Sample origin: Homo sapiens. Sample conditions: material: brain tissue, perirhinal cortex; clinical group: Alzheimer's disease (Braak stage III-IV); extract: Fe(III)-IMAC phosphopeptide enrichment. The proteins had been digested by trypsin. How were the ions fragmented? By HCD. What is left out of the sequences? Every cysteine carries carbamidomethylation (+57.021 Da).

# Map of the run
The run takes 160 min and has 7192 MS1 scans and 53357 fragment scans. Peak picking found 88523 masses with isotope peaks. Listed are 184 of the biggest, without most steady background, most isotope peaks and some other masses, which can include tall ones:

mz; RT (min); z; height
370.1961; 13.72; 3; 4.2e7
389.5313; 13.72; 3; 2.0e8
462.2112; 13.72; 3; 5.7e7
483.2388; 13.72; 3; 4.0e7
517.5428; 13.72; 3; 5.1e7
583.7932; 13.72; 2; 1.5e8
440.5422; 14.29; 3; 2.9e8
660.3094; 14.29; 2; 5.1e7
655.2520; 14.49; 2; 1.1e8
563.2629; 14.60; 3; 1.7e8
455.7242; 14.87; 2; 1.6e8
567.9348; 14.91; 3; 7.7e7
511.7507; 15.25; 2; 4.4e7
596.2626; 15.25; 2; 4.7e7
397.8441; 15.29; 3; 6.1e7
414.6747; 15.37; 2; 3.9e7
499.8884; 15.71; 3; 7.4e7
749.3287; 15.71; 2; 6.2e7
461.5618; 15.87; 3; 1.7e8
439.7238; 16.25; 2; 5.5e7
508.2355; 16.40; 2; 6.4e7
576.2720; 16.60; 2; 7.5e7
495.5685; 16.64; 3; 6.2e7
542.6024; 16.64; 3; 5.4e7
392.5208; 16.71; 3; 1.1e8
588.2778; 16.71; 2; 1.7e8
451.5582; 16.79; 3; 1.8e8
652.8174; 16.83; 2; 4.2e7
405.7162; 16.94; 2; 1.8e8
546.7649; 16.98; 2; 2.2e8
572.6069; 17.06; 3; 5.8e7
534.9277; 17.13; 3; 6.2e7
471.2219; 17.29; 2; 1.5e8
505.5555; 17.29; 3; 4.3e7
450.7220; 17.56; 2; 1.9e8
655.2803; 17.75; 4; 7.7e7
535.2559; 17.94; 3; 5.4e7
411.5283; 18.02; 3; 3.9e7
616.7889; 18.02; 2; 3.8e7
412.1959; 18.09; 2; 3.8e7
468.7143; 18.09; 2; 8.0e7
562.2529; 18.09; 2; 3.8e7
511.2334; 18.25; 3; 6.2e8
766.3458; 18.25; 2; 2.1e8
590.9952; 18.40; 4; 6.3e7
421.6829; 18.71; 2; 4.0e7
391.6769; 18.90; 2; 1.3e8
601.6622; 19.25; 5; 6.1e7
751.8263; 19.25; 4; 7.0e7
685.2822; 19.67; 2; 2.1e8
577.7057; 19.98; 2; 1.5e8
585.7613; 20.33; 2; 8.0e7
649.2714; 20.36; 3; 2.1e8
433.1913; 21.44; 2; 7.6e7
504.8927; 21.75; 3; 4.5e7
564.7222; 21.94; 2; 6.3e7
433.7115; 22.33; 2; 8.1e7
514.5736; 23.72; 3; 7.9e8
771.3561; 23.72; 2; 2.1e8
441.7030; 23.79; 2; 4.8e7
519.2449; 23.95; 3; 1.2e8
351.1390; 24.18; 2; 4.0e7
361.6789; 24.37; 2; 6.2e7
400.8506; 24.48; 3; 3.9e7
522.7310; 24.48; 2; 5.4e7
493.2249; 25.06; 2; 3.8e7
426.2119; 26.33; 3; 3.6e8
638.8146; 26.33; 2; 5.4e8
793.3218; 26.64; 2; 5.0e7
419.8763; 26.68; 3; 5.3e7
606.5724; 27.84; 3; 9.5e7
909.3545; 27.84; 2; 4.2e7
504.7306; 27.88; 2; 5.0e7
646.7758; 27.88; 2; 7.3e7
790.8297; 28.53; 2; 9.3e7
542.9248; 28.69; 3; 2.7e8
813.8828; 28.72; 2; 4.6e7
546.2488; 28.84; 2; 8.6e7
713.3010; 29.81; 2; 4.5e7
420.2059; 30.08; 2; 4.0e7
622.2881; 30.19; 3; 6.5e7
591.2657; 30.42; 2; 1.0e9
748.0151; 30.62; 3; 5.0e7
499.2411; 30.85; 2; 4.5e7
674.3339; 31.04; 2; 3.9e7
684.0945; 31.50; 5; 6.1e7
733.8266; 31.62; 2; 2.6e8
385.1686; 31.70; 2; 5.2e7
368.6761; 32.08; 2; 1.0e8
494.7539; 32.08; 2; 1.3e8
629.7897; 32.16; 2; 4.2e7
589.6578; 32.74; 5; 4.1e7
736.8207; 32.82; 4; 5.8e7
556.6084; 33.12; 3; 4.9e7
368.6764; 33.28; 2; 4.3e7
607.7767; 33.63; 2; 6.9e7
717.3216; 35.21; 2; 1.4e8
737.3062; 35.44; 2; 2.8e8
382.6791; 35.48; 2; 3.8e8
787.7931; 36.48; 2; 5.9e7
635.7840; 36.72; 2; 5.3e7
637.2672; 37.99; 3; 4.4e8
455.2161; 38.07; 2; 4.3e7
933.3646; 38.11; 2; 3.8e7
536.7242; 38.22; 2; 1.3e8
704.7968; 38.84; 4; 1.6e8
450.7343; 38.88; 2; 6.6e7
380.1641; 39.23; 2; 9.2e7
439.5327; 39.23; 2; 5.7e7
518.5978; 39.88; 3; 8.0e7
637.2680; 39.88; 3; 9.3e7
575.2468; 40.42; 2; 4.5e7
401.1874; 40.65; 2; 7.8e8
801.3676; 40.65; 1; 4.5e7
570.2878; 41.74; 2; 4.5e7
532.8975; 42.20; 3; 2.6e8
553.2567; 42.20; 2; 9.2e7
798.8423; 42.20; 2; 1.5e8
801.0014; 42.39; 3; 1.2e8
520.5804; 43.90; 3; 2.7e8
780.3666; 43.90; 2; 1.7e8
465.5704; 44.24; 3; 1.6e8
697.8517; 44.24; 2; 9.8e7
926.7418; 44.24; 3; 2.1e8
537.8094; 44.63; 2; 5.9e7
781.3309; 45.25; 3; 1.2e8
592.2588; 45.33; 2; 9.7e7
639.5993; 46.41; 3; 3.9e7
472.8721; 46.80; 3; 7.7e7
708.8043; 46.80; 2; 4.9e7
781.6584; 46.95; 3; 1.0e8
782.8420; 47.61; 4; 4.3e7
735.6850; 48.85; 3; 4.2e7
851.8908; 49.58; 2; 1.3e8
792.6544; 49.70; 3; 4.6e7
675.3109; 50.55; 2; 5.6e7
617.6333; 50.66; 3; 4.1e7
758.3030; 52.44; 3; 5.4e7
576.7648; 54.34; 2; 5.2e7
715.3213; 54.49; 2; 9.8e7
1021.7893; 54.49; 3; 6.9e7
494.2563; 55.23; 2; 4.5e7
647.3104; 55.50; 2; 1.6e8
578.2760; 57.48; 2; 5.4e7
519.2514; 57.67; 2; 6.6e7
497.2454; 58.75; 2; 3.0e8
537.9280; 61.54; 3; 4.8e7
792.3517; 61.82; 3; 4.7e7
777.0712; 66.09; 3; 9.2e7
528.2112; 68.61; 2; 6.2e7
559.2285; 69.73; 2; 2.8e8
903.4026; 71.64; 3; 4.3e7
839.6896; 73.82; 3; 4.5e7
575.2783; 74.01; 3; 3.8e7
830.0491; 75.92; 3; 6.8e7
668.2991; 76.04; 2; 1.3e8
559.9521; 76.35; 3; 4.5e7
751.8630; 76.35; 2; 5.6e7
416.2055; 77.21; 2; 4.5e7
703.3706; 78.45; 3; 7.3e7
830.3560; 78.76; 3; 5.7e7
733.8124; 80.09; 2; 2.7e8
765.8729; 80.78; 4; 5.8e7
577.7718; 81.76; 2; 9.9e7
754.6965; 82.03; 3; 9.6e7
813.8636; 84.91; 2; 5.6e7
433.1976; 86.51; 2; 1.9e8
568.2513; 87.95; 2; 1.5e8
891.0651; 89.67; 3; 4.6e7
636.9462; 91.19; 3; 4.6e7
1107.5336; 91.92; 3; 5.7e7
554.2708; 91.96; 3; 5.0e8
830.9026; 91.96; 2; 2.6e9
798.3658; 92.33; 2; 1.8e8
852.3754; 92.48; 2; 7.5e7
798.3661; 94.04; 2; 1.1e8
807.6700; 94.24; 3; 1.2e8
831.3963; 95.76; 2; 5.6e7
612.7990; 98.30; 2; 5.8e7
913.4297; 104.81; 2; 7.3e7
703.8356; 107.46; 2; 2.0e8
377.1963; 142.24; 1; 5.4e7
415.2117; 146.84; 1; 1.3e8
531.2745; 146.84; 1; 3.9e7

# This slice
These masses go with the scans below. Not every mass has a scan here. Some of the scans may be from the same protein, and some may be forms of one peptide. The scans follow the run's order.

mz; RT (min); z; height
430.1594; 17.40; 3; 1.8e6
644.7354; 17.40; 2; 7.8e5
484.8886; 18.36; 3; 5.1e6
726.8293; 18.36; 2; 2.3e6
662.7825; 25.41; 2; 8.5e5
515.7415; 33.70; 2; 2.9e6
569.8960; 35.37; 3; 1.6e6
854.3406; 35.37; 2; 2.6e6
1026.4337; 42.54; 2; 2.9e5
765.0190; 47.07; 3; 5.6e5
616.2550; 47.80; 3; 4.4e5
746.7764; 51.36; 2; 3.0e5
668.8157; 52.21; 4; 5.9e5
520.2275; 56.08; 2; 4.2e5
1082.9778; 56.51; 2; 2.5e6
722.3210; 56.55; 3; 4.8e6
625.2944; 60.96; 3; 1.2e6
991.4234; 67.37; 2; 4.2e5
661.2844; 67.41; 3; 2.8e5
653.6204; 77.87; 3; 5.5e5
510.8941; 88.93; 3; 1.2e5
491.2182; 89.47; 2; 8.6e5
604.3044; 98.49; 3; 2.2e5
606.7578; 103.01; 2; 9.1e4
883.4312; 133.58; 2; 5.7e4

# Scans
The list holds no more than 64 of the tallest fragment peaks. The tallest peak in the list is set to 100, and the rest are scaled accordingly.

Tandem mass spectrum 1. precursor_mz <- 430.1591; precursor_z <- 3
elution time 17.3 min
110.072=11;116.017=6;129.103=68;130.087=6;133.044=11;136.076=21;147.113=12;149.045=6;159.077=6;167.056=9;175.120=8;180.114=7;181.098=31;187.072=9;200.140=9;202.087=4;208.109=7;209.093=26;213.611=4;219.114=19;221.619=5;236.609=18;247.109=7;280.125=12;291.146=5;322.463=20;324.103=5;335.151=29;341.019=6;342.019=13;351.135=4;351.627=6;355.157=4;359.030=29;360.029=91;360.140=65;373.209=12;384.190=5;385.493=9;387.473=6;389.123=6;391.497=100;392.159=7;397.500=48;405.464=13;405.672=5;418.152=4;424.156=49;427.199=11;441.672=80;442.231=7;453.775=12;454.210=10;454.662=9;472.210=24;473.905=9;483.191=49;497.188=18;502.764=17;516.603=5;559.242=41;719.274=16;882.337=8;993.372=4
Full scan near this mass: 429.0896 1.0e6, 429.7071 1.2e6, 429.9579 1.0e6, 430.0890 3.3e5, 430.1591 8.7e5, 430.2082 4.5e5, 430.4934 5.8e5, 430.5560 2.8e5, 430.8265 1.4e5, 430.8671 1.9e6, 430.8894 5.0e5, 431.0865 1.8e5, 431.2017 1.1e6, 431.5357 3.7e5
Leading candidate: QPT[Phospho]YCSHCR, 0.99
Protein: Protein kinase C epsilon type (PRKCE, Q02156) (or a close relative)
Fragment assignments: 110.072 [imm H], 133.044 [imm C(cam)], 136.076 [imm Y], 175.120 [y1], 208.109 [b2-18], 209.093 [b2-17], 236.609 [y3^2], 280.125 [y4^2], 324.103 [int YC], 335.151 [y2], 351.135 [y5-18^2], 351.627 [y5-17^2], 360.140 [y5^2], 387.473 [y8^3], 389.123 [b3-18], 397.500 [precursor-98^3], 424.156 [precursor-18^3], 441.672 [y6^2], 472.210 [y3], 483.191 [y7-98^2], 559.242 [y4], 719.274 [y5], 882.337 [y6]

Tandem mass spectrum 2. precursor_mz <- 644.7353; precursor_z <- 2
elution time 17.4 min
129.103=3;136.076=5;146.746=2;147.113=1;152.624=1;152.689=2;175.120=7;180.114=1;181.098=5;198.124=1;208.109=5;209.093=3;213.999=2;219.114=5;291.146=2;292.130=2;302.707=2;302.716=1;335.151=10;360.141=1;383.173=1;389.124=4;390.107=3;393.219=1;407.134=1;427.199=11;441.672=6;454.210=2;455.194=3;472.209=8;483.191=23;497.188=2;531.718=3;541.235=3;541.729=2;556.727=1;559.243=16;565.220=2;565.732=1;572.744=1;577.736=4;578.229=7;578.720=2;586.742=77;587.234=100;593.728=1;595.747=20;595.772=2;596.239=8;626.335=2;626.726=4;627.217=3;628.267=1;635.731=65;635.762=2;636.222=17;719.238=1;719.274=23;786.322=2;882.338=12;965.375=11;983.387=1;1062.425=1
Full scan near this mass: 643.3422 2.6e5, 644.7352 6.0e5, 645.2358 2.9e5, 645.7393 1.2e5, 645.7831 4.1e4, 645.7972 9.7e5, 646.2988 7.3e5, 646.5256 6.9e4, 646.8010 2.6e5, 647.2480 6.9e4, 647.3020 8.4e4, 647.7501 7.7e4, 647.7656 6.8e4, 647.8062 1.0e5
Same neutral mass as scan 1, in a different charge state and at about the same time. Shared peaks include that scan's y1, y2, y3, y4, y5, y5^2, y6 and y6^2.
Leading candidate: QPT[Phospho]YCSHCR, 0.99
Protein: Protein kinase C epsilon type (PRKCE, Q02156) (or a close relative)
Fragment assignments: 136.076 [imm Y], 175.120 [y1], 198.124 [a2], 208.109 [b2-18], 209.093 [b2-17], 335.151 [y2], 360.141 [y5^2], 389.124 [b3-18], 390.107 [b3-17], 407.134 [b3], 441.672 [y6^2], 472.209 [y3], 483.191 [y7-98^2], 531.718 [y8-98^2], 541.235 [y4-18], 559.243 [y4], 595.747 [precursor-98^2], 635.731 [precursor-18^2], 636.222 [precursor-17^2], 719.274 [y5], 882.338 [y6], 965.375 [y7-98], 1062.425 [y8-98]

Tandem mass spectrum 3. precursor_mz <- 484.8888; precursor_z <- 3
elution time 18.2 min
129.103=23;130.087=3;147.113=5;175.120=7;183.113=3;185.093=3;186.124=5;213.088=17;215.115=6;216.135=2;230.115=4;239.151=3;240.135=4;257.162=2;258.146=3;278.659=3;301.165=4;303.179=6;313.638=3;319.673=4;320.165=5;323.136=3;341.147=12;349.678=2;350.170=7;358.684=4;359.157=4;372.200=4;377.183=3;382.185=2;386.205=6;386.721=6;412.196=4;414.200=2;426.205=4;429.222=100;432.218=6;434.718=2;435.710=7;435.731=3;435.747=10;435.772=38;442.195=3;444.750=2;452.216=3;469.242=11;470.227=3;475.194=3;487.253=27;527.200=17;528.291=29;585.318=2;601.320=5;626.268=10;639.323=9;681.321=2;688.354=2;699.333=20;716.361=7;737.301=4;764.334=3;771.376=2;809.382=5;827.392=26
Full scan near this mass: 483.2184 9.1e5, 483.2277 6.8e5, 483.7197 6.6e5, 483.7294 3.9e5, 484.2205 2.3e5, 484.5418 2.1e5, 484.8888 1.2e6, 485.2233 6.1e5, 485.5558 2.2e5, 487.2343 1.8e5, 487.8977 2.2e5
Leading candidate: KQETPDQVGS[Phospho]QR, 0.99
Protein: Protein kinase C epsilon type (PRKCE, Q02156)
Fragment assignments: 175.120 [y1], 185.093 [b3-17^2], 213.088 [int PD], 215.115 [y4-98^2], 239.151 [b2-18], 240.135 [b2-17], 257.162 [b2], 303.179 [y2], 313.638 [y5^2], 341.147 [int PDQ], 350.170 [b6^2], 359.157 [int QET], 372.200 [y3-98], 386.205 [b3], 414.200 [b7^2], 429.222 [y4-98], 434.718 [y8-98^2], 442.195 [int TPDQ], 469.242 [b4-18], 470.227 [b4-17], 475.194 [y8-17^2], 487.253 [b4], 527.200 [y4], 528.291 [y5-98], 626.268 [y5], 681.321 [b6-18], 699.333 [b6], 737.301 [y6-17], 771.376 [y7-98], 809.382 [b7-18], 827.392 [b7]

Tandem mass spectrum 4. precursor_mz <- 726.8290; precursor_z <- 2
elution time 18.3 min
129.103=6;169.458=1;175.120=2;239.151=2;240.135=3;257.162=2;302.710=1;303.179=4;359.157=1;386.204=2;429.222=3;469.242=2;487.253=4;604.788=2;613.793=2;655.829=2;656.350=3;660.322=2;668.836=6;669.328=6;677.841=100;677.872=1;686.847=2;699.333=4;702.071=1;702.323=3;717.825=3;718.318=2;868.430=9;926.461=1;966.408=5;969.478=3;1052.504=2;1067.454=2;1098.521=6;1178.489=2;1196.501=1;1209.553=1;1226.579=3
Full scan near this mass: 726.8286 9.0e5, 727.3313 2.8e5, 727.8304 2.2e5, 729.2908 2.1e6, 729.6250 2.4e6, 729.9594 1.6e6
Same neutral mass as scan 3, in a different charge state and at about the same time. Recurring here: that scan's b2, b3, b4, b6, y1 and y2.
Leading candidate: KQETPDQVGS[Phospho]QR, 0.99
Protein: Protein kinase C epsilon type (PRKCE, Q02156)
Fragment assignments: 175.120 [y1], 239.151 [b2-18], 240.135 [b2-17], 257.162 [b2], 303.179 [y2], 359.157 [int QET], 386.204 [b3], 429.222 [y4-98], 469.242 [b4-18], 487.253 [b4], 613.793 [y11-98^2], 656.350 [y6-98], 677.841 [precursor-98^2], 699.333 [b6], 717.825 [precursor-18^2], 718.318 [precursor-17^2], 868.430 [y8-98], 926.461 [b8], 966.408 [y8], 969.478 [y9-98], 1052.504 [b10-98], 1067.454 [y9], 1098.521 [y10-98], 1178.489 [y10-18], 1196.501 [y10], 1226.579 [y11-98]

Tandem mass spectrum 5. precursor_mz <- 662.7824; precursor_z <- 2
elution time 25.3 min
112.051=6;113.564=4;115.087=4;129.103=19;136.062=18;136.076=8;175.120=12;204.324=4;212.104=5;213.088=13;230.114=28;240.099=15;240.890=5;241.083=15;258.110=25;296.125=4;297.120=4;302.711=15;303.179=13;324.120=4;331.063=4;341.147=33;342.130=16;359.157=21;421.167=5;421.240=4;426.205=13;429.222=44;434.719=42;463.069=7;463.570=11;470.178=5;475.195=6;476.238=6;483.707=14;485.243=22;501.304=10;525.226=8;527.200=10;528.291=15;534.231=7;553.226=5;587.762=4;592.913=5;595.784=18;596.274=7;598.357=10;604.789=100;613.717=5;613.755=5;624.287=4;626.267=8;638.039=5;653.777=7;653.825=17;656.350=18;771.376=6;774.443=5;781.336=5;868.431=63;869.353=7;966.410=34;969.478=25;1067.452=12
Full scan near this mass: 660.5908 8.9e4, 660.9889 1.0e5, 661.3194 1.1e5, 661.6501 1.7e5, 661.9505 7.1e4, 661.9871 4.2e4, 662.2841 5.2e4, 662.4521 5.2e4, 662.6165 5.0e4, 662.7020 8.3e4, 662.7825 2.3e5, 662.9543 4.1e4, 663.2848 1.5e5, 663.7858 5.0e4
Relative to scan 4, the neutral mass is about 128.09 Da lighter. Shared peaks include that scan's y1, y2, y8 and y9. Moved by the same mass: scan 4's b3 to 258.110 (b2 here), b4 to 359.157 (b3 here).
Leading candidate: QETPDQVGS[Phospho]QR, 0.99
Protein: Protein kinase C epsilon type (PRKCE, Q02156)
Fragment assignments: 175.120 [y1], 213.088 [int PD], 230.114 [a2], 240.099 [b2-18], 241.083 [b2-17], 258.110 [b2], 303.179 [y2], 341.147 [b3-18], 342.130 [b3-17], 359.157 [b3], 429.222 [y4-98], 434.719 [y8-98^2], 470.178 [y3], 475.195 [y8-17^2], 483.707 [y8^2], 485.243 [y9-98^2], 525.226 [y9-18^2], 527.200 [y4], 528.291 [y5-98], 534.231 [y9^2], 553.226 [b5-18], 626.267 [y5], 653.777 [precursor-18^2], 656.350 [y6-98], 771.376 [y7-98], 781.336 [b7-17], 868.431 [y8-98], 869.353 [y7], 966.410 [y8], 969.478 [y9-98], 1067.452 [y9]

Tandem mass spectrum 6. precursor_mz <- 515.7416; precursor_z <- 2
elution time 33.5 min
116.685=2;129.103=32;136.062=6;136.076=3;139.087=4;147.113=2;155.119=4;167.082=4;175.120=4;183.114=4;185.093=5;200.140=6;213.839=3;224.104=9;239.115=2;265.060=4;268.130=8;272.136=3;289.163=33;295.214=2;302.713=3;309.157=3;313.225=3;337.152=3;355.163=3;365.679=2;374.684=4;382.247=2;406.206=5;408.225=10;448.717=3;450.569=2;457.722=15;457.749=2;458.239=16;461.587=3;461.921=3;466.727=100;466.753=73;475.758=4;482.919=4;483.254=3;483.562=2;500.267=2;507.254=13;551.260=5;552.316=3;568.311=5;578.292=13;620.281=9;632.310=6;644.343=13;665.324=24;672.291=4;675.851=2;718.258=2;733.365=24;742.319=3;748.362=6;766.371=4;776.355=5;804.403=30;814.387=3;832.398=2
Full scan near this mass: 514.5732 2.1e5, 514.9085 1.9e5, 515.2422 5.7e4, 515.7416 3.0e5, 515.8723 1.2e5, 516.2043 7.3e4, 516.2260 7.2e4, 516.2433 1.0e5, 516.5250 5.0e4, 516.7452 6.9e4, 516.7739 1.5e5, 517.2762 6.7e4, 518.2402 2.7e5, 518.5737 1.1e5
Leading candidate: KALS[Phospho]FDNR, 0.99
Protein: Protein kinase C epsilon type (PRKCE, Q02156)
Fragment assignments: 175.120 [y1], 183.114 [b2-17], 200.140 [b2], 272.136 [y2-17], 289.163 [y2], 295.214 [b3-18], 313.225 [b3], 382.247 [b4-98], 466.753 [precursor-98^2], 551.260 [y4], 620.281 [y5-98], 644.343 [b6-98], 718.258 [y5], 733.365 [y6-98], 742.319 [b6], 804.403 [y7-98]

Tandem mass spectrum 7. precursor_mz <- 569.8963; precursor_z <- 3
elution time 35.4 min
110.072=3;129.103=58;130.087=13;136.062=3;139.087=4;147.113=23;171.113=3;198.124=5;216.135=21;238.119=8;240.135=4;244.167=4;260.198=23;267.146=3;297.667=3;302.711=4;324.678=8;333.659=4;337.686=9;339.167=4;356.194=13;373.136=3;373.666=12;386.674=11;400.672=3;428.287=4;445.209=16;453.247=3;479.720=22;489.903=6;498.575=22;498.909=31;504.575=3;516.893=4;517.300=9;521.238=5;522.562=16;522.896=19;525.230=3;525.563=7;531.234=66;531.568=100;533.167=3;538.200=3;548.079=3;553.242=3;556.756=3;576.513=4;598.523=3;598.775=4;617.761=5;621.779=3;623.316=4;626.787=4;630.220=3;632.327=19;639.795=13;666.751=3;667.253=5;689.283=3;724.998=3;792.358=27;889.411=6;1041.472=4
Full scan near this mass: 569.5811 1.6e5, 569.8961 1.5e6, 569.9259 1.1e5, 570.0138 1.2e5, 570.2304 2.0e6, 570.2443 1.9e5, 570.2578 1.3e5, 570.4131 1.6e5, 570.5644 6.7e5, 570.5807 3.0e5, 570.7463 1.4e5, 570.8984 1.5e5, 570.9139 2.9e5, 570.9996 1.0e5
Leading candidate: SKS[Phospho]APTS[Phospho]PCDQEIK, 0.80 / S[Phospho]KSAPTS[Phospho]PCDQEIK, 0.15
Protein: Protein kinase C epsilon type (PRKCE, Q02156)
Fragment assignments (first sequence): 129.103 [y1-18], 130.087 [y1-17], 147.113 [y1], 198.124 [b2-18], 216.135 [b2], 260.198 [y2], 356.194 [b4-98], 373.136 [int DQE], 445.209 [y7^2], 453.247 [b5-98], 479.720 [y8-98^2], 517.300 [y4], 533.167 [int CDQE], 630.220 [int PCDQE], 632.327 [y5], 792.358 [y6], 889.411 [y7]

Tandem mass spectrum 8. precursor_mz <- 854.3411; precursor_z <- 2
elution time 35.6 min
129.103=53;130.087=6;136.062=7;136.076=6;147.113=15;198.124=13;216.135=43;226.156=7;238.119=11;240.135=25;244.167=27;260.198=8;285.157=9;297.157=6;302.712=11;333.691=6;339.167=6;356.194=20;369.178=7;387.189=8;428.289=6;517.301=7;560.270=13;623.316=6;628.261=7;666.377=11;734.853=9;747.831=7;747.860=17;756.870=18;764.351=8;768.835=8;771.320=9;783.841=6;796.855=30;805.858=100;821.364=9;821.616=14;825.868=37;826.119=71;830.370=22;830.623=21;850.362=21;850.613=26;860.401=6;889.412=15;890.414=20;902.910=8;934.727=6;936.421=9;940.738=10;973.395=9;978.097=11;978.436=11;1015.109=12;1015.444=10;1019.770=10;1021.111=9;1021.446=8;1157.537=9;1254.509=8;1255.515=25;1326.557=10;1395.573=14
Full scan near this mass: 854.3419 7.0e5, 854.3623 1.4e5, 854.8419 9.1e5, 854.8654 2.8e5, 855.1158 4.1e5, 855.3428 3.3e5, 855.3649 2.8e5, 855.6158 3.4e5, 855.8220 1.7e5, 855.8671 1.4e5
Leading candidate: SKS[Phospho]APTS[Phospho]PCDQEIK, 0.65 / SKS[Phospho]APT[Phospho]SPCDQEIK, 0.10 / S[Phospho]KSAPTS[Phospho]PCDQEIK, 0.10 / another sequence or form, 0.15
Protein: Protein kinase C epsilon type (PRKCE, Q02156)
Fragment assignments (first sequence): 129.103 [y1-18], 130.087 [y1-17], 147.113 [y1], 198.124 [b2-18], 216.135 [b2], 260.198 [y2], 285.157 [b3-98], 356.194 [b4-98], 517.301 [y4], 889.412 [y7], 1254.509 [y10]

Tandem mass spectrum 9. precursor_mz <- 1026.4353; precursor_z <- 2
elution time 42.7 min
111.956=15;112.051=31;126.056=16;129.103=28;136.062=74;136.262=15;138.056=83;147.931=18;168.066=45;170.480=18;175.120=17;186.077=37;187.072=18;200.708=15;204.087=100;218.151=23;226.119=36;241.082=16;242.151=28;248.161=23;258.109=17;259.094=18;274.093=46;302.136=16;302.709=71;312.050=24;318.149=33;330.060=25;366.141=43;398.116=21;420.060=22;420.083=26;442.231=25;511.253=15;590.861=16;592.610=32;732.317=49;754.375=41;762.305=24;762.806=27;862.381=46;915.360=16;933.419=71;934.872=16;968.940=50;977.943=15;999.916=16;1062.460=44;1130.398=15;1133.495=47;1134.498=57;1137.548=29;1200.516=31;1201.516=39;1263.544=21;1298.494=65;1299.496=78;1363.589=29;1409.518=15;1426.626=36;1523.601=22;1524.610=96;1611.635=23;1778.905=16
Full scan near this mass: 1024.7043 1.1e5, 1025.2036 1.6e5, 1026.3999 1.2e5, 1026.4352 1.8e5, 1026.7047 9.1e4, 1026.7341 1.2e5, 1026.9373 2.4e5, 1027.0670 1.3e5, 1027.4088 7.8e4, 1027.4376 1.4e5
Leading candidate: IAGAESPQPASGSS[Phospho]PSEEDR, 0.65 / IAGAESPQPASGS[Phospho]SPSEEDR, 0.15 / IAGAESPQPAS[Phospho]GSSPSEEDR, 0.05
Protein: Protein kinase C epsilon type (PRKCE, Q02156)
Fragment assignments (first sequence): 175.120 [y1], 242.151 [b3], 442.231 [b5], 511.253 [b6-18], 732.317 [y6], 754.375 [b8], 762.305 [y14^2], 762.806 [y14^2 isotope], 1130.398 [y10], 1200.516 [y12-98], 1201.516 [y12-98 isotope], 1298.494 [y12], 1299.496 [y12 isotope], 1409.518 [y13-17], 1523.601 [y14]

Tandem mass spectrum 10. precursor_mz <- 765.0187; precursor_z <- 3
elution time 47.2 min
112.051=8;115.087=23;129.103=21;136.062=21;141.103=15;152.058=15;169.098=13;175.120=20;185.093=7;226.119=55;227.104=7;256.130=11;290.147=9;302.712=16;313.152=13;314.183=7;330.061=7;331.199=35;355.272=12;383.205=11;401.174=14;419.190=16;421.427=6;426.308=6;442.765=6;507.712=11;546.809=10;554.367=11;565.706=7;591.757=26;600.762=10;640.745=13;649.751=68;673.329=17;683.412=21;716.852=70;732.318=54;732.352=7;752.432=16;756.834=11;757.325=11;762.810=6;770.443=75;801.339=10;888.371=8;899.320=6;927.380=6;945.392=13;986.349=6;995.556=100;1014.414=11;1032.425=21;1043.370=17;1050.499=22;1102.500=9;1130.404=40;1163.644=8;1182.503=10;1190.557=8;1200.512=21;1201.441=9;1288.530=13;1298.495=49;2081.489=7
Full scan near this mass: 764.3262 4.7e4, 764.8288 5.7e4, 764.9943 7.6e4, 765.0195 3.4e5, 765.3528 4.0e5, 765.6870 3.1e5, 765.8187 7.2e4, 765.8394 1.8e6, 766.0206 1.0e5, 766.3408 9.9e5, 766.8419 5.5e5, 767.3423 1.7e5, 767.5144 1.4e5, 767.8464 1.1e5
Leading candidate: KLIAGAESPQPASGSS[Phospho]PSEEDR, 0.99
Protein: Protein kinase C epsilon type (PRKCE, Q02156)
Fragment assignments: 141.103 [int PA-28], 169.098 [int PA], 175.120 [y1], 185.093 [int SP], 226.119 [int PQ], 256.130 [int PAS], 290.147 [y2], 313.152 [int SPQ], 355.272 [b3], 419.190 [y3], 426.308 [b4], 546.809 [b11^2], 554.367 [b6], 565.706 [y10^2], 600.762 [y12-98^2], 640.745 [y12-18^2], 649.751 [y12^2], 683.412 [b7], 732.318 [y6], 752.432 [b8-18], 756.834 [y15-98^2], 770.443 [b8], 801.339 [y7-98], 888.371 [y8-98], 899.320 [y7], 945.392 [y9-98], 986.349 [y8], 995.556 [b10], 1032.425 [y10-98], 1043.370 [y9], 1130.404 [y10], 1163.644 [b12], 1200.512 [y12-98], 1201.441 [y11], 1298.495 [y12]

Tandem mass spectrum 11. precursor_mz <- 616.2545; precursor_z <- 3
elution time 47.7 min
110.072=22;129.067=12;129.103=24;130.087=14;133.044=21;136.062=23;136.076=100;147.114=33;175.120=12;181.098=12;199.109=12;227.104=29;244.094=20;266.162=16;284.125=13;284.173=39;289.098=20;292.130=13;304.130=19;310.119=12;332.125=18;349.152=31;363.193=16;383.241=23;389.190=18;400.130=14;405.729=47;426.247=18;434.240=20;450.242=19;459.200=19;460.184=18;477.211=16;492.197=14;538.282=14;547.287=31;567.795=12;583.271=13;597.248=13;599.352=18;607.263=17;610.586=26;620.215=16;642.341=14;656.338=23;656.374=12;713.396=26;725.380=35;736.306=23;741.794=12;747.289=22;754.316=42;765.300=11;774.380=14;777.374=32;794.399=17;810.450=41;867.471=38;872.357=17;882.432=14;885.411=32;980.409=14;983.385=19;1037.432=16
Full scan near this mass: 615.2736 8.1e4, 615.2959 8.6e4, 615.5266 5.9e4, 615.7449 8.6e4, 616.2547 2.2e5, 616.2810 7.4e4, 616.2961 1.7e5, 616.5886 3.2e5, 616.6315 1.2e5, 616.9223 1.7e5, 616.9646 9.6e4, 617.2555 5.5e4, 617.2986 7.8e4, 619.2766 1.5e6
Leading candidate: QGYQCQVCT[Phospho]CVVHK, 0.99
Protein: Protein kinase C epsilon type (PRKCE, Q02156) (or a close relative)
Fragment assignments: 110.072 [imm H], 129.103 [y1-18], 130.087 [y1-17], 133.044 [imm C(cam)], 136.076 [imm Y], 147.114 [y1], 266.162 [y2-18], 284.173 [y2], 332.125 [b3-17], 349.152 [b3], 363.193 [y6-98^2], 383.241 [y3], 459.200 [b4-18], 460.184 [b4-17], 477.211 [b4], 492.197 [y7^2], 597.248 [y9-17^2], 620.215 [b5-17], 642.341 [y5], 725.380 [y6-98], 747.289 [b6-18], 765.300 [b6], 885.411 [y7-98], 983.385 [y7]

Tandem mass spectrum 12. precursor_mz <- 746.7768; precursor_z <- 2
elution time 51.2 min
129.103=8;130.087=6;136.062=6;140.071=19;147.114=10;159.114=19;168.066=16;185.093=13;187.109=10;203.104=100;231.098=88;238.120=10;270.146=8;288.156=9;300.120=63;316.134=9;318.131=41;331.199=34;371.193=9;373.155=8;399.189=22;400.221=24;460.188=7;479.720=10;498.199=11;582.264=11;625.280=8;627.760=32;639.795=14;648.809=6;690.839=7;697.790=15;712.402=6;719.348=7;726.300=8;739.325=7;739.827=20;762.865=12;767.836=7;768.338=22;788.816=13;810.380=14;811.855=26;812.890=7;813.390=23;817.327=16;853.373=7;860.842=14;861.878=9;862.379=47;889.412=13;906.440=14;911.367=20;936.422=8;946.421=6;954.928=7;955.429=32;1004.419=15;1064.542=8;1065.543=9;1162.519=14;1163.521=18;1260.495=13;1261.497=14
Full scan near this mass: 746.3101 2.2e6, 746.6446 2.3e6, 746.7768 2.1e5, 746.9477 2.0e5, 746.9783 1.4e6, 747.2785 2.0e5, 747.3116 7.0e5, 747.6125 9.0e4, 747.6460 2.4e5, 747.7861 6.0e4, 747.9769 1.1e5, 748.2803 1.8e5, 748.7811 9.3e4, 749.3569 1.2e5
Leading candidate: S[Phospho]APTS[Phospho]PCDQEIK, 0.85 / another sequence or form, 0.15
Protein: Protein kinase C epsilon type (PRKCE, Q02156)
Fragment assignments: 129.103 [y1-18], 130.087 [y1-17], 147.114 [y1], 238.120 [b3-98], 479.720 [y8-98^2], 627.760 [y10^2], 697.790 [precursor-98^2], 889.412 [y7]

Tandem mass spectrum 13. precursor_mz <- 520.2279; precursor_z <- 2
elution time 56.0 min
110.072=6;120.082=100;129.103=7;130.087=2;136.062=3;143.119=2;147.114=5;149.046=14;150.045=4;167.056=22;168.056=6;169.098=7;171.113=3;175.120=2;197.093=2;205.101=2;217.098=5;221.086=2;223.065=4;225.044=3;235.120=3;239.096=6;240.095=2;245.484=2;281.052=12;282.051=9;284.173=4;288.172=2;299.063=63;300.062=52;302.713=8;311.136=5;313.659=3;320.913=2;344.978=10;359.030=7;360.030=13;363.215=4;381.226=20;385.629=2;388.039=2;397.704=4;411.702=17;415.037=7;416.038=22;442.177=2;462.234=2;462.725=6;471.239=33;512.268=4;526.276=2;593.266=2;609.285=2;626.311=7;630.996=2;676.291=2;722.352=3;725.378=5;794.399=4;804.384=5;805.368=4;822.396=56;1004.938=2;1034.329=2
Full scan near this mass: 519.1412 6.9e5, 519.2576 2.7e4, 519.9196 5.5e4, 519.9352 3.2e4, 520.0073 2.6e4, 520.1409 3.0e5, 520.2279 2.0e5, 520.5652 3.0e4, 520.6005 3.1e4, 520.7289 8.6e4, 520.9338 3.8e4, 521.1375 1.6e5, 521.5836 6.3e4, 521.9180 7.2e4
Leading candidate: FS[Phospho]VNMPHK, 0.99
Protein: Protein kinase C epsilon type (PRKCE, Q02156)
Fragment assignments: 110.072 [imm H], 120.082 [imm F], 129.103 [y1-18], 130.087 [y1-17], 147.114 [y1], 217.098 [b2-98], 284.173 [y2], 313.659 [y5^2], 363.215 [y3-18], 381.226 [y3], 397.704 [y7-98^2], 471.239 [precursor-98^2], 512.268 [y4], 609.285 [y5-17], 626.311 [y5], 725.378 [y6], 794.399 [y7-98]

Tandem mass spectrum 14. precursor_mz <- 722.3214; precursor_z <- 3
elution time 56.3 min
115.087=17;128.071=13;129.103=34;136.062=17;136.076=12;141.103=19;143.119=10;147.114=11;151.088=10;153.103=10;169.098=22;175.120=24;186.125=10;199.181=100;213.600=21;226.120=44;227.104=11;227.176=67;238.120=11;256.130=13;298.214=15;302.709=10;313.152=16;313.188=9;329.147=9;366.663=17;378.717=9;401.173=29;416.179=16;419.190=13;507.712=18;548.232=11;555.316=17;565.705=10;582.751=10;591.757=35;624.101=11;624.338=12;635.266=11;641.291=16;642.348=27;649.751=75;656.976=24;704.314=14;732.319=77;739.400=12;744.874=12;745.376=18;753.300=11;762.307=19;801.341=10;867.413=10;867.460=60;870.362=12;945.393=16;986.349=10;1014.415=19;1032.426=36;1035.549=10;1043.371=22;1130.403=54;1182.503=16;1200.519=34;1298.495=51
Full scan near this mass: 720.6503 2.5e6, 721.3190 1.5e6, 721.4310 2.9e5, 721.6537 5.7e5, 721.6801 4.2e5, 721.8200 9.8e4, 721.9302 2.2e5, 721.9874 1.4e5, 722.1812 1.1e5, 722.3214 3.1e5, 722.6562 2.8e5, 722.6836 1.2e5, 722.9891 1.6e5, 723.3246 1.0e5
Compared with scan 10, the neutral mass is about 128.09 Da lighter. The peaks in common include scan 10's y3, y6, y8, y9, y10, y10^2, y12 and y12^2. Shifted by that mass: scan 10's b3 to 227.176 (b2 here), b4 to 298.214 (b3 here), b7 to 555.316 (b6 here), b8 to 642.348 (b7 here), b10 to 867.460 (b9 here).
Leading candidate: LIAGAESPQPASGSS[Phospho]PSEEDR, 0.98
Protein: Protein kinase C epsilon type (PRKCE, Q02156)
Fragment assignments: 141.103 [int PA-28], 169.098 [int PA], 175.120 [y1], 199.181 [a2], 226.120 [int PQ], 227.176 [b2], 238.120 [int PAS-18], 256.130 [int PAS], 298.214 [b3], 313.152 [int SPQ], 313.188 [int IAGA], 329.147 [int AGAE], 366.663 [y6^2], 419.190 [y3], 548.232 [y4], 555.316 [b6], 565.705 [y10^2], 624.338 [b7-18], 635.266 [y5], 642.348 [b7], 649.751 [y12^2], 732.319 [y6], 739.400 [b8], 753.300 [y14-18^2], 762.307 [y14^2], 801.341 [y7-98], 867.460 [b9], 945.393 [y9-98], 986.349 [y8], 1032.426 [y10-98], 1035.549 [b11], 1043.371 [y9], 1130.403 [y10], 1200.519 [y12-98], 1298.495 [y12]

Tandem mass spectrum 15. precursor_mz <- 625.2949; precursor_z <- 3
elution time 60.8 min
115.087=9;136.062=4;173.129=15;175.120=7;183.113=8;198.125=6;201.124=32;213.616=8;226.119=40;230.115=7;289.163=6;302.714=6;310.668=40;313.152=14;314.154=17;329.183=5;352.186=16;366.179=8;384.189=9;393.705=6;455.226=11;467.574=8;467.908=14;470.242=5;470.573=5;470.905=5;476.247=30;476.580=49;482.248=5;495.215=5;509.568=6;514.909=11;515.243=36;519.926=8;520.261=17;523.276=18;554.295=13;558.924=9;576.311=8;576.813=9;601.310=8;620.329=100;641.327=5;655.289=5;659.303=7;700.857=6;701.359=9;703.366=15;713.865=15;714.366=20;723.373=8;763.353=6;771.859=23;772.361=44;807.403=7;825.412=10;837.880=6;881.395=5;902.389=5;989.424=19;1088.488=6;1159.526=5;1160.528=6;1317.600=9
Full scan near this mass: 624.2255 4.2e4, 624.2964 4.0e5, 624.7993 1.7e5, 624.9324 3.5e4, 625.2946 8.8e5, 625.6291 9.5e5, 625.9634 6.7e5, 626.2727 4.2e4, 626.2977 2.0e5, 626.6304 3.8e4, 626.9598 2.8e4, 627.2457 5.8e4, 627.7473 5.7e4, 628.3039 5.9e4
Leading candidate: LSMPQSAAVSTT[Phospho]PPHNR, 0.98
Protein: Ral GTPase-activating protein subunit beta (RALGAPB, Q86X10)
Fragment assignments: 173.129 [a2], 175.120 [y1], 183.113 [b2-18], 198.125 [int PQ-28], 201.124 [b2], 213.616 [y3^2], 226.119 [int PQ], 230.115 [int SAA], 289.163 [y2], 310.668 [y5^2], 313.152 [int PQS], 314.154 [b3-18], 329.183 [int SAAV], 352.186 [y6-98^2], 384.189 [int PQSA], 455.226 [int PQSAA], 495.215 [y8^2], 514.909 [y14^3], 523.276 [y4], 554.295 [int PQSAAV], 620.329 [y5], 659.303 [y12^2], 703.366 [y6-98], 763.353 [y14-17^2], 771.859 [y14^2], 902.389 [y7], 989.424 [y8], 1088.488 [y9], 1159.526 [y10], 1160.528 [y10 isotope], 1317.600 [y12]

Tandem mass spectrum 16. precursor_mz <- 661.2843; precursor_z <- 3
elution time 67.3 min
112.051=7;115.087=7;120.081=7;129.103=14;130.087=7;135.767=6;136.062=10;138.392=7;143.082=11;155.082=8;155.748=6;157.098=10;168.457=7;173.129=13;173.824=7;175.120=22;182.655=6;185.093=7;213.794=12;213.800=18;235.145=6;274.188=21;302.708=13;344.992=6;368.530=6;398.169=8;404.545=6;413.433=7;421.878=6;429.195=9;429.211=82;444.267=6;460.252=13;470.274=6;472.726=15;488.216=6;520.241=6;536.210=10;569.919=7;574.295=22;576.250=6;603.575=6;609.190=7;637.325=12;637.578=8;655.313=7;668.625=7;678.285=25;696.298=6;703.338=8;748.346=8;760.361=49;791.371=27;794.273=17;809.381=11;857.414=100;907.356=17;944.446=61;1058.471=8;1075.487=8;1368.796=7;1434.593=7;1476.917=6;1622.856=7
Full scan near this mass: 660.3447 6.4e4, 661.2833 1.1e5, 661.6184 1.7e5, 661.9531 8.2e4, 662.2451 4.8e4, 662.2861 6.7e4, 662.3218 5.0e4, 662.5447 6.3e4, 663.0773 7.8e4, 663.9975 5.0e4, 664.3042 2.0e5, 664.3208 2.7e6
Leading candidate: AASS[Phospho]PDGQLMSPGENGEVR, 0.80 / AAS[Phospho]SPDGQLMSPGENGEVR, 0.20
Protein: Protein kinase C epsilon type (PRKCE, Q02156)
Fragment assignments (first sequence): 115.087 [a2], 143.082 [b2], 155.082 [int PG], 157.098 [int SP-28], 175.120 [y1], 185.093 [int SP], 274.188 [y2], 398.169 [int PDGQ], 429.211 [y8^2], 460.252 [y4], 472.726 [y9^2], 574.295 [y5], 609.190 [b6], 696.298 [b8-98], 703.338 [y6], 760.361 [y7], 794.273 [b8], 809.381 [b9-98], 857.414 [y8], 907.356 [b9], 944.446 [y9], 1075.487 [y10]

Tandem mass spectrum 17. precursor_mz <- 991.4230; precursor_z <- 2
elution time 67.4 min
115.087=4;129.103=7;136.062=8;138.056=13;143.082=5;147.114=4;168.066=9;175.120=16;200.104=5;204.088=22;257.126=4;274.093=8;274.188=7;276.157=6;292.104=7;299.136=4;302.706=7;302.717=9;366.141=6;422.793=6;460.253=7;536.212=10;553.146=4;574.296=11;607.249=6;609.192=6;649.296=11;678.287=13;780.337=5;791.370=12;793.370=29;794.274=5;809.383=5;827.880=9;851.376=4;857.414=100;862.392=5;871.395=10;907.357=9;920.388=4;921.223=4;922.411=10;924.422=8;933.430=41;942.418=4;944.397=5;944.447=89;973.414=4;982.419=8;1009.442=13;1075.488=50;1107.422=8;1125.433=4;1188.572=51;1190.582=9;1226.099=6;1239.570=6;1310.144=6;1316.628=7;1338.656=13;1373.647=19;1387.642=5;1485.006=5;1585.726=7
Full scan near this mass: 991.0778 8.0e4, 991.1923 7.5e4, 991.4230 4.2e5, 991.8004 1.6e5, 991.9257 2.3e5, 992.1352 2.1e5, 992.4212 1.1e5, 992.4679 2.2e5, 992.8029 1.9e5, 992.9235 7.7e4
Leading candidate: AASS[Phospho]PDGQLMSPGENGEVR, 0.95
Protein: Protein kinase C epsilon type (PRKCE, Q02156)
Fragment assignments: 115.087 [a2], 143.082 [b2], 175.120 [y1], 274.188 [y2], 299.136 [b4-98], 460.253 [y4], 574.296 [y5], 609.192 [b6], 793.370 [y15^2], 794.274 [b8], 809.383 [b9-98], 827.880 [y16-98^2], 857.414 [y8], 871.395 [y17-98^2], 907.357 [b9], 920.388 [y17^2], 944.447 [y9], 982.419 [precursor-18^2], 1075.488 [y10], 1107.422 [b11-18], 1125.433 [b11], 1188.572 [y11], 1316.628 [y12], 1373.647 [y13], 1585.726 [y15]

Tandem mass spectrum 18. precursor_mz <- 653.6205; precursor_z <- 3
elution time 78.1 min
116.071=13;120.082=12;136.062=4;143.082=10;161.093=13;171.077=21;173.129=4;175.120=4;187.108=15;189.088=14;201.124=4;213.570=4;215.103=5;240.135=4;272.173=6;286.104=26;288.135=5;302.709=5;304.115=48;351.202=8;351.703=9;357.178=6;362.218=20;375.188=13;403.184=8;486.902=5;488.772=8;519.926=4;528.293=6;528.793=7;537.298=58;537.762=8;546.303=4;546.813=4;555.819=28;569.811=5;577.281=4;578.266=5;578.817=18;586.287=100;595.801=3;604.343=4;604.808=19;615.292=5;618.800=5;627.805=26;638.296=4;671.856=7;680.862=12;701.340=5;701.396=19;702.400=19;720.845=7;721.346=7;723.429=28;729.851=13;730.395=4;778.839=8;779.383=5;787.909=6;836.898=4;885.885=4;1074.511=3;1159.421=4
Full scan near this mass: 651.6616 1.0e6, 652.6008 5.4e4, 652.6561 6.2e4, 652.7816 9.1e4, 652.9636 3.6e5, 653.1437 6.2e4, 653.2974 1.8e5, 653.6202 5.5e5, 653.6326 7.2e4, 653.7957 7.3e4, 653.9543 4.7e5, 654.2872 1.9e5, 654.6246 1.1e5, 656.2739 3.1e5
Leading candidate: STDVGFT[Phospho]PPSS[Phospho]PPTRPR, 0.80 / STDVGFT[Phospho]PPS[Phospho]SPPTRPR, 0.20
Protein: Kinesin-like protein KIF21B (KIF21B, O75037)
Fragment assignments (first sequence): 120.082 [imm F], 161.093 [a2], 171.077 [b2-18], 175.120 [y1], 187.108 [int DV-28], 189.088 [b2], 215.103 [int DV], 272.173 [y2], 286.104 [b3-18], 304.115 [b3], 362.218 [y6^2], 375.188 [a4], 403.184 [b4], 488.772 [y9-98^2], 537.298 [y10-98^2], 537.762 [y9^2], 577.281 [y10-18^2], 586.287 [y10^2], 627.805 [y11-98^2], 701.340 [y12-98^2], 723.429 [y6], 729.851 [y13-98^2], 778.839 [y13^2], 779.383 [y14-98^2], 836.898 [y15-98^2], 885.885 [y15^2], 1074.511 [y9]

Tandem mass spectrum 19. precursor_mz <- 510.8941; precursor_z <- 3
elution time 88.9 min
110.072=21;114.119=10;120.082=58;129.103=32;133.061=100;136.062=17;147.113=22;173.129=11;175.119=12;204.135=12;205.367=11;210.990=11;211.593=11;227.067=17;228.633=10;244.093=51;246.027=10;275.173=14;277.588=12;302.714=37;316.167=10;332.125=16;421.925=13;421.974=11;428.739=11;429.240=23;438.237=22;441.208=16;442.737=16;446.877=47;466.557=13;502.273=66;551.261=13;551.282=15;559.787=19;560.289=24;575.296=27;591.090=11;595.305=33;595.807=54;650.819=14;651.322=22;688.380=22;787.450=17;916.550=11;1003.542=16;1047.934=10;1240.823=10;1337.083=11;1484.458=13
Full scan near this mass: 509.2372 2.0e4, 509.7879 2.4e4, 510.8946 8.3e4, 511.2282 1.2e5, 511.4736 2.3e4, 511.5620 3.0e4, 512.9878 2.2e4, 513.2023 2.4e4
Leading candidate: DQADFS[Phospho]VLHYAGK, 0.99
Protein: Myosin-14 (MYH14, Q7Z406)
Fragment assignments: 110.072 [imm H], 120.082 [imm F], 129.103 [y1-18], 147.113 [y1], 204.135 [y2], 227.067 [b2-17], 244.093 [b2], 275.173 [y3], 428.739 [y8-98^2], 438.237 [y4], 502.273 [y9-98^2], 551.261 [y9^2], 559.787 [y10-98^2], 560.289 [y10-98^2 isotope], 575.296 [y5], 595.305 [y11-98^2], 688.380 [y6], 787.450 [y7], 1003.542 [y9-98]

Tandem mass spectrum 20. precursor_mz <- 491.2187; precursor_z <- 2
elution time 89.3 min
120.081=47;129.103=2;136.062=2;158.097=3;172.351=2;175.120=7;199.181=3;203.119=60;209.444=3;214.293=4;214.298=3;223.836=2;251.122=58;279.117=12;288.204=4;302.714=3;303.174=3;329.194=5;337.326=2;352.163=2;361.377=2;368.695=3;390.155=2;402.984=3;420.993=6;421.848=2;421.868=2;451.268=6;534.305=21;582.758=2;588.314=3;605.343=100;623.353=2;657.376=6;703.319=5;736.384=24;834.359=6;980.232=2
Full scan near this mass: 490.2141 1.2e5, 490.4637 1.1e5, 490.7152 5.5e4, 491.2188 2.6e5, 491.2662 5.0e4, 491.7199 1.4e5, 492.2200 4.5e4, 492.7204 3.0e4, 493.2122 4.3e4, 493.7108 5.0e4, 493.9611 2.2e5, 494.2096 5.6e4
Leading candidate: FMAT[Phospho]YLR, 0.99
Protein: Protein kinase C epsilon type (PRKCE, Q02156) (or a close relative)
Fragment assignments: 120.081 [imm F], 175.120 [y1], 251.122 [a2], 279.117 [b2], 288.204 [y2], 303.174 [y5-98^2], 352.163 [y5^2], 368.695 [y6-98^2], 451.268 [y3], 534.305 [y4-98], 605.343 [y5-98], 703.319 [y5], 736.384 [y6-98], 834.359 [y6]

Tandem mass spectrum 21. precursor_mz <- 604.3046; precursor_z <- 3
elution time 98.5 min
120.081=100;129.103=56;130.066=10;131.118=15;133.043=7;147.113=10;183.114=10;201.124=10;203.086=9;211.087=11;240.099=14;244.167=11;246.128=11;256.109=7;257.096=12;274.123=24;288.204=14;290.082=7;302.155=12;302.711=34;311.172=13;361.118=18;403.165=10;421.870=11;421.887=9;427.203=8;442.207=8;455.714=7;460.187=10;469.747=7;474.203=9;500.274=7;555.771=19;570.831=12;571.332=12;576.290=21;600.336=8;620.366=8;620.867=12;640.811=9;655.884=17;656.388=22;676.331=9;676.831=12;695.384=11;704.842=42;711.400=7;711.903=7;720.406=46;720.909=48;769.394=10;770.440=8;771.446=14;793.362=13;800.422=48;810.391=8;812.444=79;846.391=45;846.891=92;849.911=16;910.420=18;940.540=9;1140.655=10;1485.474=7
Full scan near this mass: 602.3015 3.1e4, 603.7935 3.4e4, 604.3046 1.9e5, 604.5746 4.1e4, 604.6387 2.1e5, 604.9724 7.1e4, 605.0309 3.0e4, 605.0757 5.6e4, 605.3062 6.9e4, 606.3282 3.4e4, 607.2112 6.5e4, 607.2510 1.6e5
Leading candidate: ICEAVSLKPTAWS[Phospho]LR, 0.80 / ICEAVSLKPT[Phospho]AWSLR, 0.20
Protein: Protein kinase C epsilon type (PRKCE, Q02156)
Fragment assignments (first sequence): 133.043 [imm C(cam)], 246.128 [a2], 256.109 [b2-18], 274.123 [b2], 288.204 [y2], 361.118 [int CEA], 403.165 [b3], 455.714 [y7^2], 460.187 [int CEAV], 474.203 [b4], 570.831 [y10-98^2], 571.332 [y10-98^2 isotope], 620.366 [y11-98^2], 620.867 [y11-98^2 isotope], 655.884 [y12-98^2], 656.388 [y12-98^2 isotope], 720.406 [y13-98^2], 720.909 [y13-98^2 isotope], 769.394 [y13^2], 800.422 [y14-98^2], 812.444 [y7-98], 910.420 [y7], 940.540 [y8-98], 1140.655 [y10-98]

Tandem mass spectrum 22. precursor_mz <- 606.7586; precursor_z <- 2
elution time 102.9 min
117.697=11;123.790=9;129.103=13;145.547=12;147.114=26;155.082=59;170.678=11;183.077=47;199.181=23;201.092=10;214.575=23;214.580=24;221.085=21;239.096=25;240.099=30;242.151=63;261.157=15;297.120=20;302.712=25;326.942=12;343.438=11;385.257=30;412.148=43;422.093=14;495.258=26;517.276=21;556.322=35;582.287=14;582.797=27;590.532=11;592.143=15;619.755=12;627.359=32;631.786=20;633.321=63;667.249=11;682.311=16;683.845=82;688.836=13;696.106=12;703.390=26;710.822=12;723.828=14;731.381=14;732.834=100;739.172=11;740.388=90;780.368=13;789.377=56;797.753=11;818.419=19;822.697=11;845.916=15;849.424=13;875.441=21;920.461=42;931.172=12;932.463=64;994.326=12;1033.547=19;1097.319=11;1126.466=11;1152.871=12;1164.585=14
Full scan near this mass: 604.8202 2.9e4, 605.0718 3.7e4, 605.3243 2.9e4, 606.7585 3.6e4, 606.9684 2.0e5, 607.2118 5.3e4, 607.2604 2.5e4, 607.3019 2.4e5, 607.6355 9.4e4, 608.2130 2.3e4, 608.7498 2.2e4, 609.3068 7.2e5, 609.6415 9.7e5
Leading candidate: [Acetyl]-S[Phospho]AGGDFGNPLR, 0.99
Protein: Ras-related protein Rab-6B (RAB6B, Q9NRW1) (or a close relative)
Fragment assignments: 183.077 [b2-98], 240.099 [b3-98], 297.120 [b4-98], 385.257 [y3], 412.148 [b5-98], 556.322 [y5], 703.390 [y6], 818.419 [y7], 875.441 [y8], 932.463 [y9]

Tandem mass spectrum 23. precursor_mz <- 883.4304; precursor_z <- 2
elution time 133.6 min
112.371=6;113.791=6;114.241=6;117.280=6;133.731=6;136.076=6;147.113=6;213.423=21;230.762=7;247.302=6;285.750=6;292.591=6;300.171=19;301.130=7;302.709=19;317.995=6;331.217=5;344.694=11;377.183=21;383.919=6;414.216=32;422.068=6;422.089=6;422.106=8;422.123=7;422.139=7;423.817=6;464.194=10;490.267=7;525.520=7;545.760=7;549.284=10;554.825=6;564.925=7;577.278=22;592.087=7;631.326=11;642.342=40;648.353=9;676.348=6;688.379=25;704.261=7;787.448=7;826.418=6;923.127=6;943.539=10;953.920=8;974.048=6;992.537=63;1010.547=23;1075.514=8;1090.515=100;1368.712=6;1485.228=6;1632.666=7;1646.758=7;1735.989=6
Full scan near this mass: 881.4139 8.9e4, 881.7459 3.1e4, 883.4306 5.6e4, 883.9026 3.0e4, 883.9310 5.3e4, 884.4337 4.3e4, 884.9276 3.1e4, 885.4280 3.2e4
Leading candidate: LWNYVPGLT[Phospho]PCLPR, 0.90
Protein: Kinesin-like protein KIF21B (KIF21B, O75037)
Fragment assignments: 136.076 [imm Y], 300.171 [b2], 301.130 [int WN], 377.183 [int NYV], 414.216 [b3], 464.194 [int WNY], 545.760 [y9^2], 549.284 [a4], 577.278 [b4], 642.342 [y5], 648.353 [a5], 676.348 [b5], 992.537 [y9-98], 1090.515 [y9], 1368.712 [y12-98]

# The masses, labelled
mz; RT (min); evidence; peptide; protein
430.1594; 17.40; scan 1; QPT[Phospho]YCSHCR; PRKCE (or a close relative)
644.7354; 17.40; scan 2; QPT[Phospho]YCSHCR; PRKCE (or a close relative)
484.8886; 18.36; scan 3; KQETPDQVGS[Phospho]QR; PRKCE
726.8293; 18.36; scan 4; KQETPDQVGS[Phospho]QR; PRKCE
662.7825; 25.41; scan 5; QETPDQVGS[Phospho]QR; PRKCE
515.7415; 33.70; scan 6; KALS[Phospho]FDNR; PRKCE
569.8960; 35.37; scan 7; SKS[Phospho]APTS[Phospho]PCDQEIK (site uncertain); PRKCE
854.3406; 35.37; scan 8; SKS[Phospho]APTS[Phospho]PCDQEIK (site uncertain); PRKCE
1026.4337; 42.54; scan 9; IAGAESPQPASGSS[Phospho]PSEEDR (site uncertain); PRKCE
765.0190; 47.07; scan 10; KLIAGAESPQPASGSS[Phospho]PSEEDR; PRKCE
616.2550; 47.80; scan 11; QGYQCQVCT[Phospho]CVVHK; PRKCE (or a close relative)
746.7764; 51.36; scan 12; S[Phospho]APTS[Phospho]PCDQEIK; PRKCE
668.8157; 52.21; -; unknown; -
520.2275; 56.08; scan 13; FS[Phospho]VNMPHK; PRKCE
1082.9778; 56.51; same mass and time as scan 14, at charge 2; LIAGAESPQPASGSS[Phospho]PSEEDR; PRKCE
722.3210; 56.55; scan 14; LIAGAESPQPASGSS[Phospho]PSEEDR; PRKCE
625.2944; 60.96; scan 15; LSMPQSAAVSTT[Phospho]PPHNR; RALGAPB
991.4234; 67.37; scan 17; AASS[Phospho]PDGQLMSPGENGEVR; PRKCE
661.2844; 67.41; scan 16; AASS[Phospho]PDGQLMSPGENGEVR (site uncertain); PRKCE
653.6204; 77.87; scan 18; STDVGFT[Phospho]PPSS[Phospho]PPTRPR (site uncertain); KIF21B
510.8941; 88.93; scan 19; DQADFS[Phospho]VLHYAGK; MYH14
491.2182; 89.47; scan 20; FMAT[Phospho]YLR; PRKCE (or a close relative)
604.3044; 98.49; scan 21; ICEAVSLKPTAWS[Phospho]LR (site uncertain); PRKCE
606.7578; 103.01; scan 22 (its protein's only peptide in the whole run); [Acetyl]-S[Phospho]AGGDFGNPLR; RAB6B (or a close relative) (rests on one peptide)
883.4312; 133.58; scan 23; LWNYVPGLT[Phospho]PCLPR; KIF21B

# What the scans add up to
- Scans 1, 2, 3, 4, 5, 6, 7, 8, 9, 10, 11, 12, 13, 14, 16, 17, 20 and 21: 14 peptides of Protein kinase C epsilon type (PRKCE, Q02156). These scans cover residues 12-26, 172-187, 197-210, 225-244, 322-357, 365-372 and 378-396 of its 737 residues. 3 of the peptides could also come from a close relative.
- Scans 18 and 23: 2 peptides of Kinesin-like protein KIF21B (KIF21B, O75037). These scans cover residues 1231-1247 and 1611-1624 of its 1637 residues.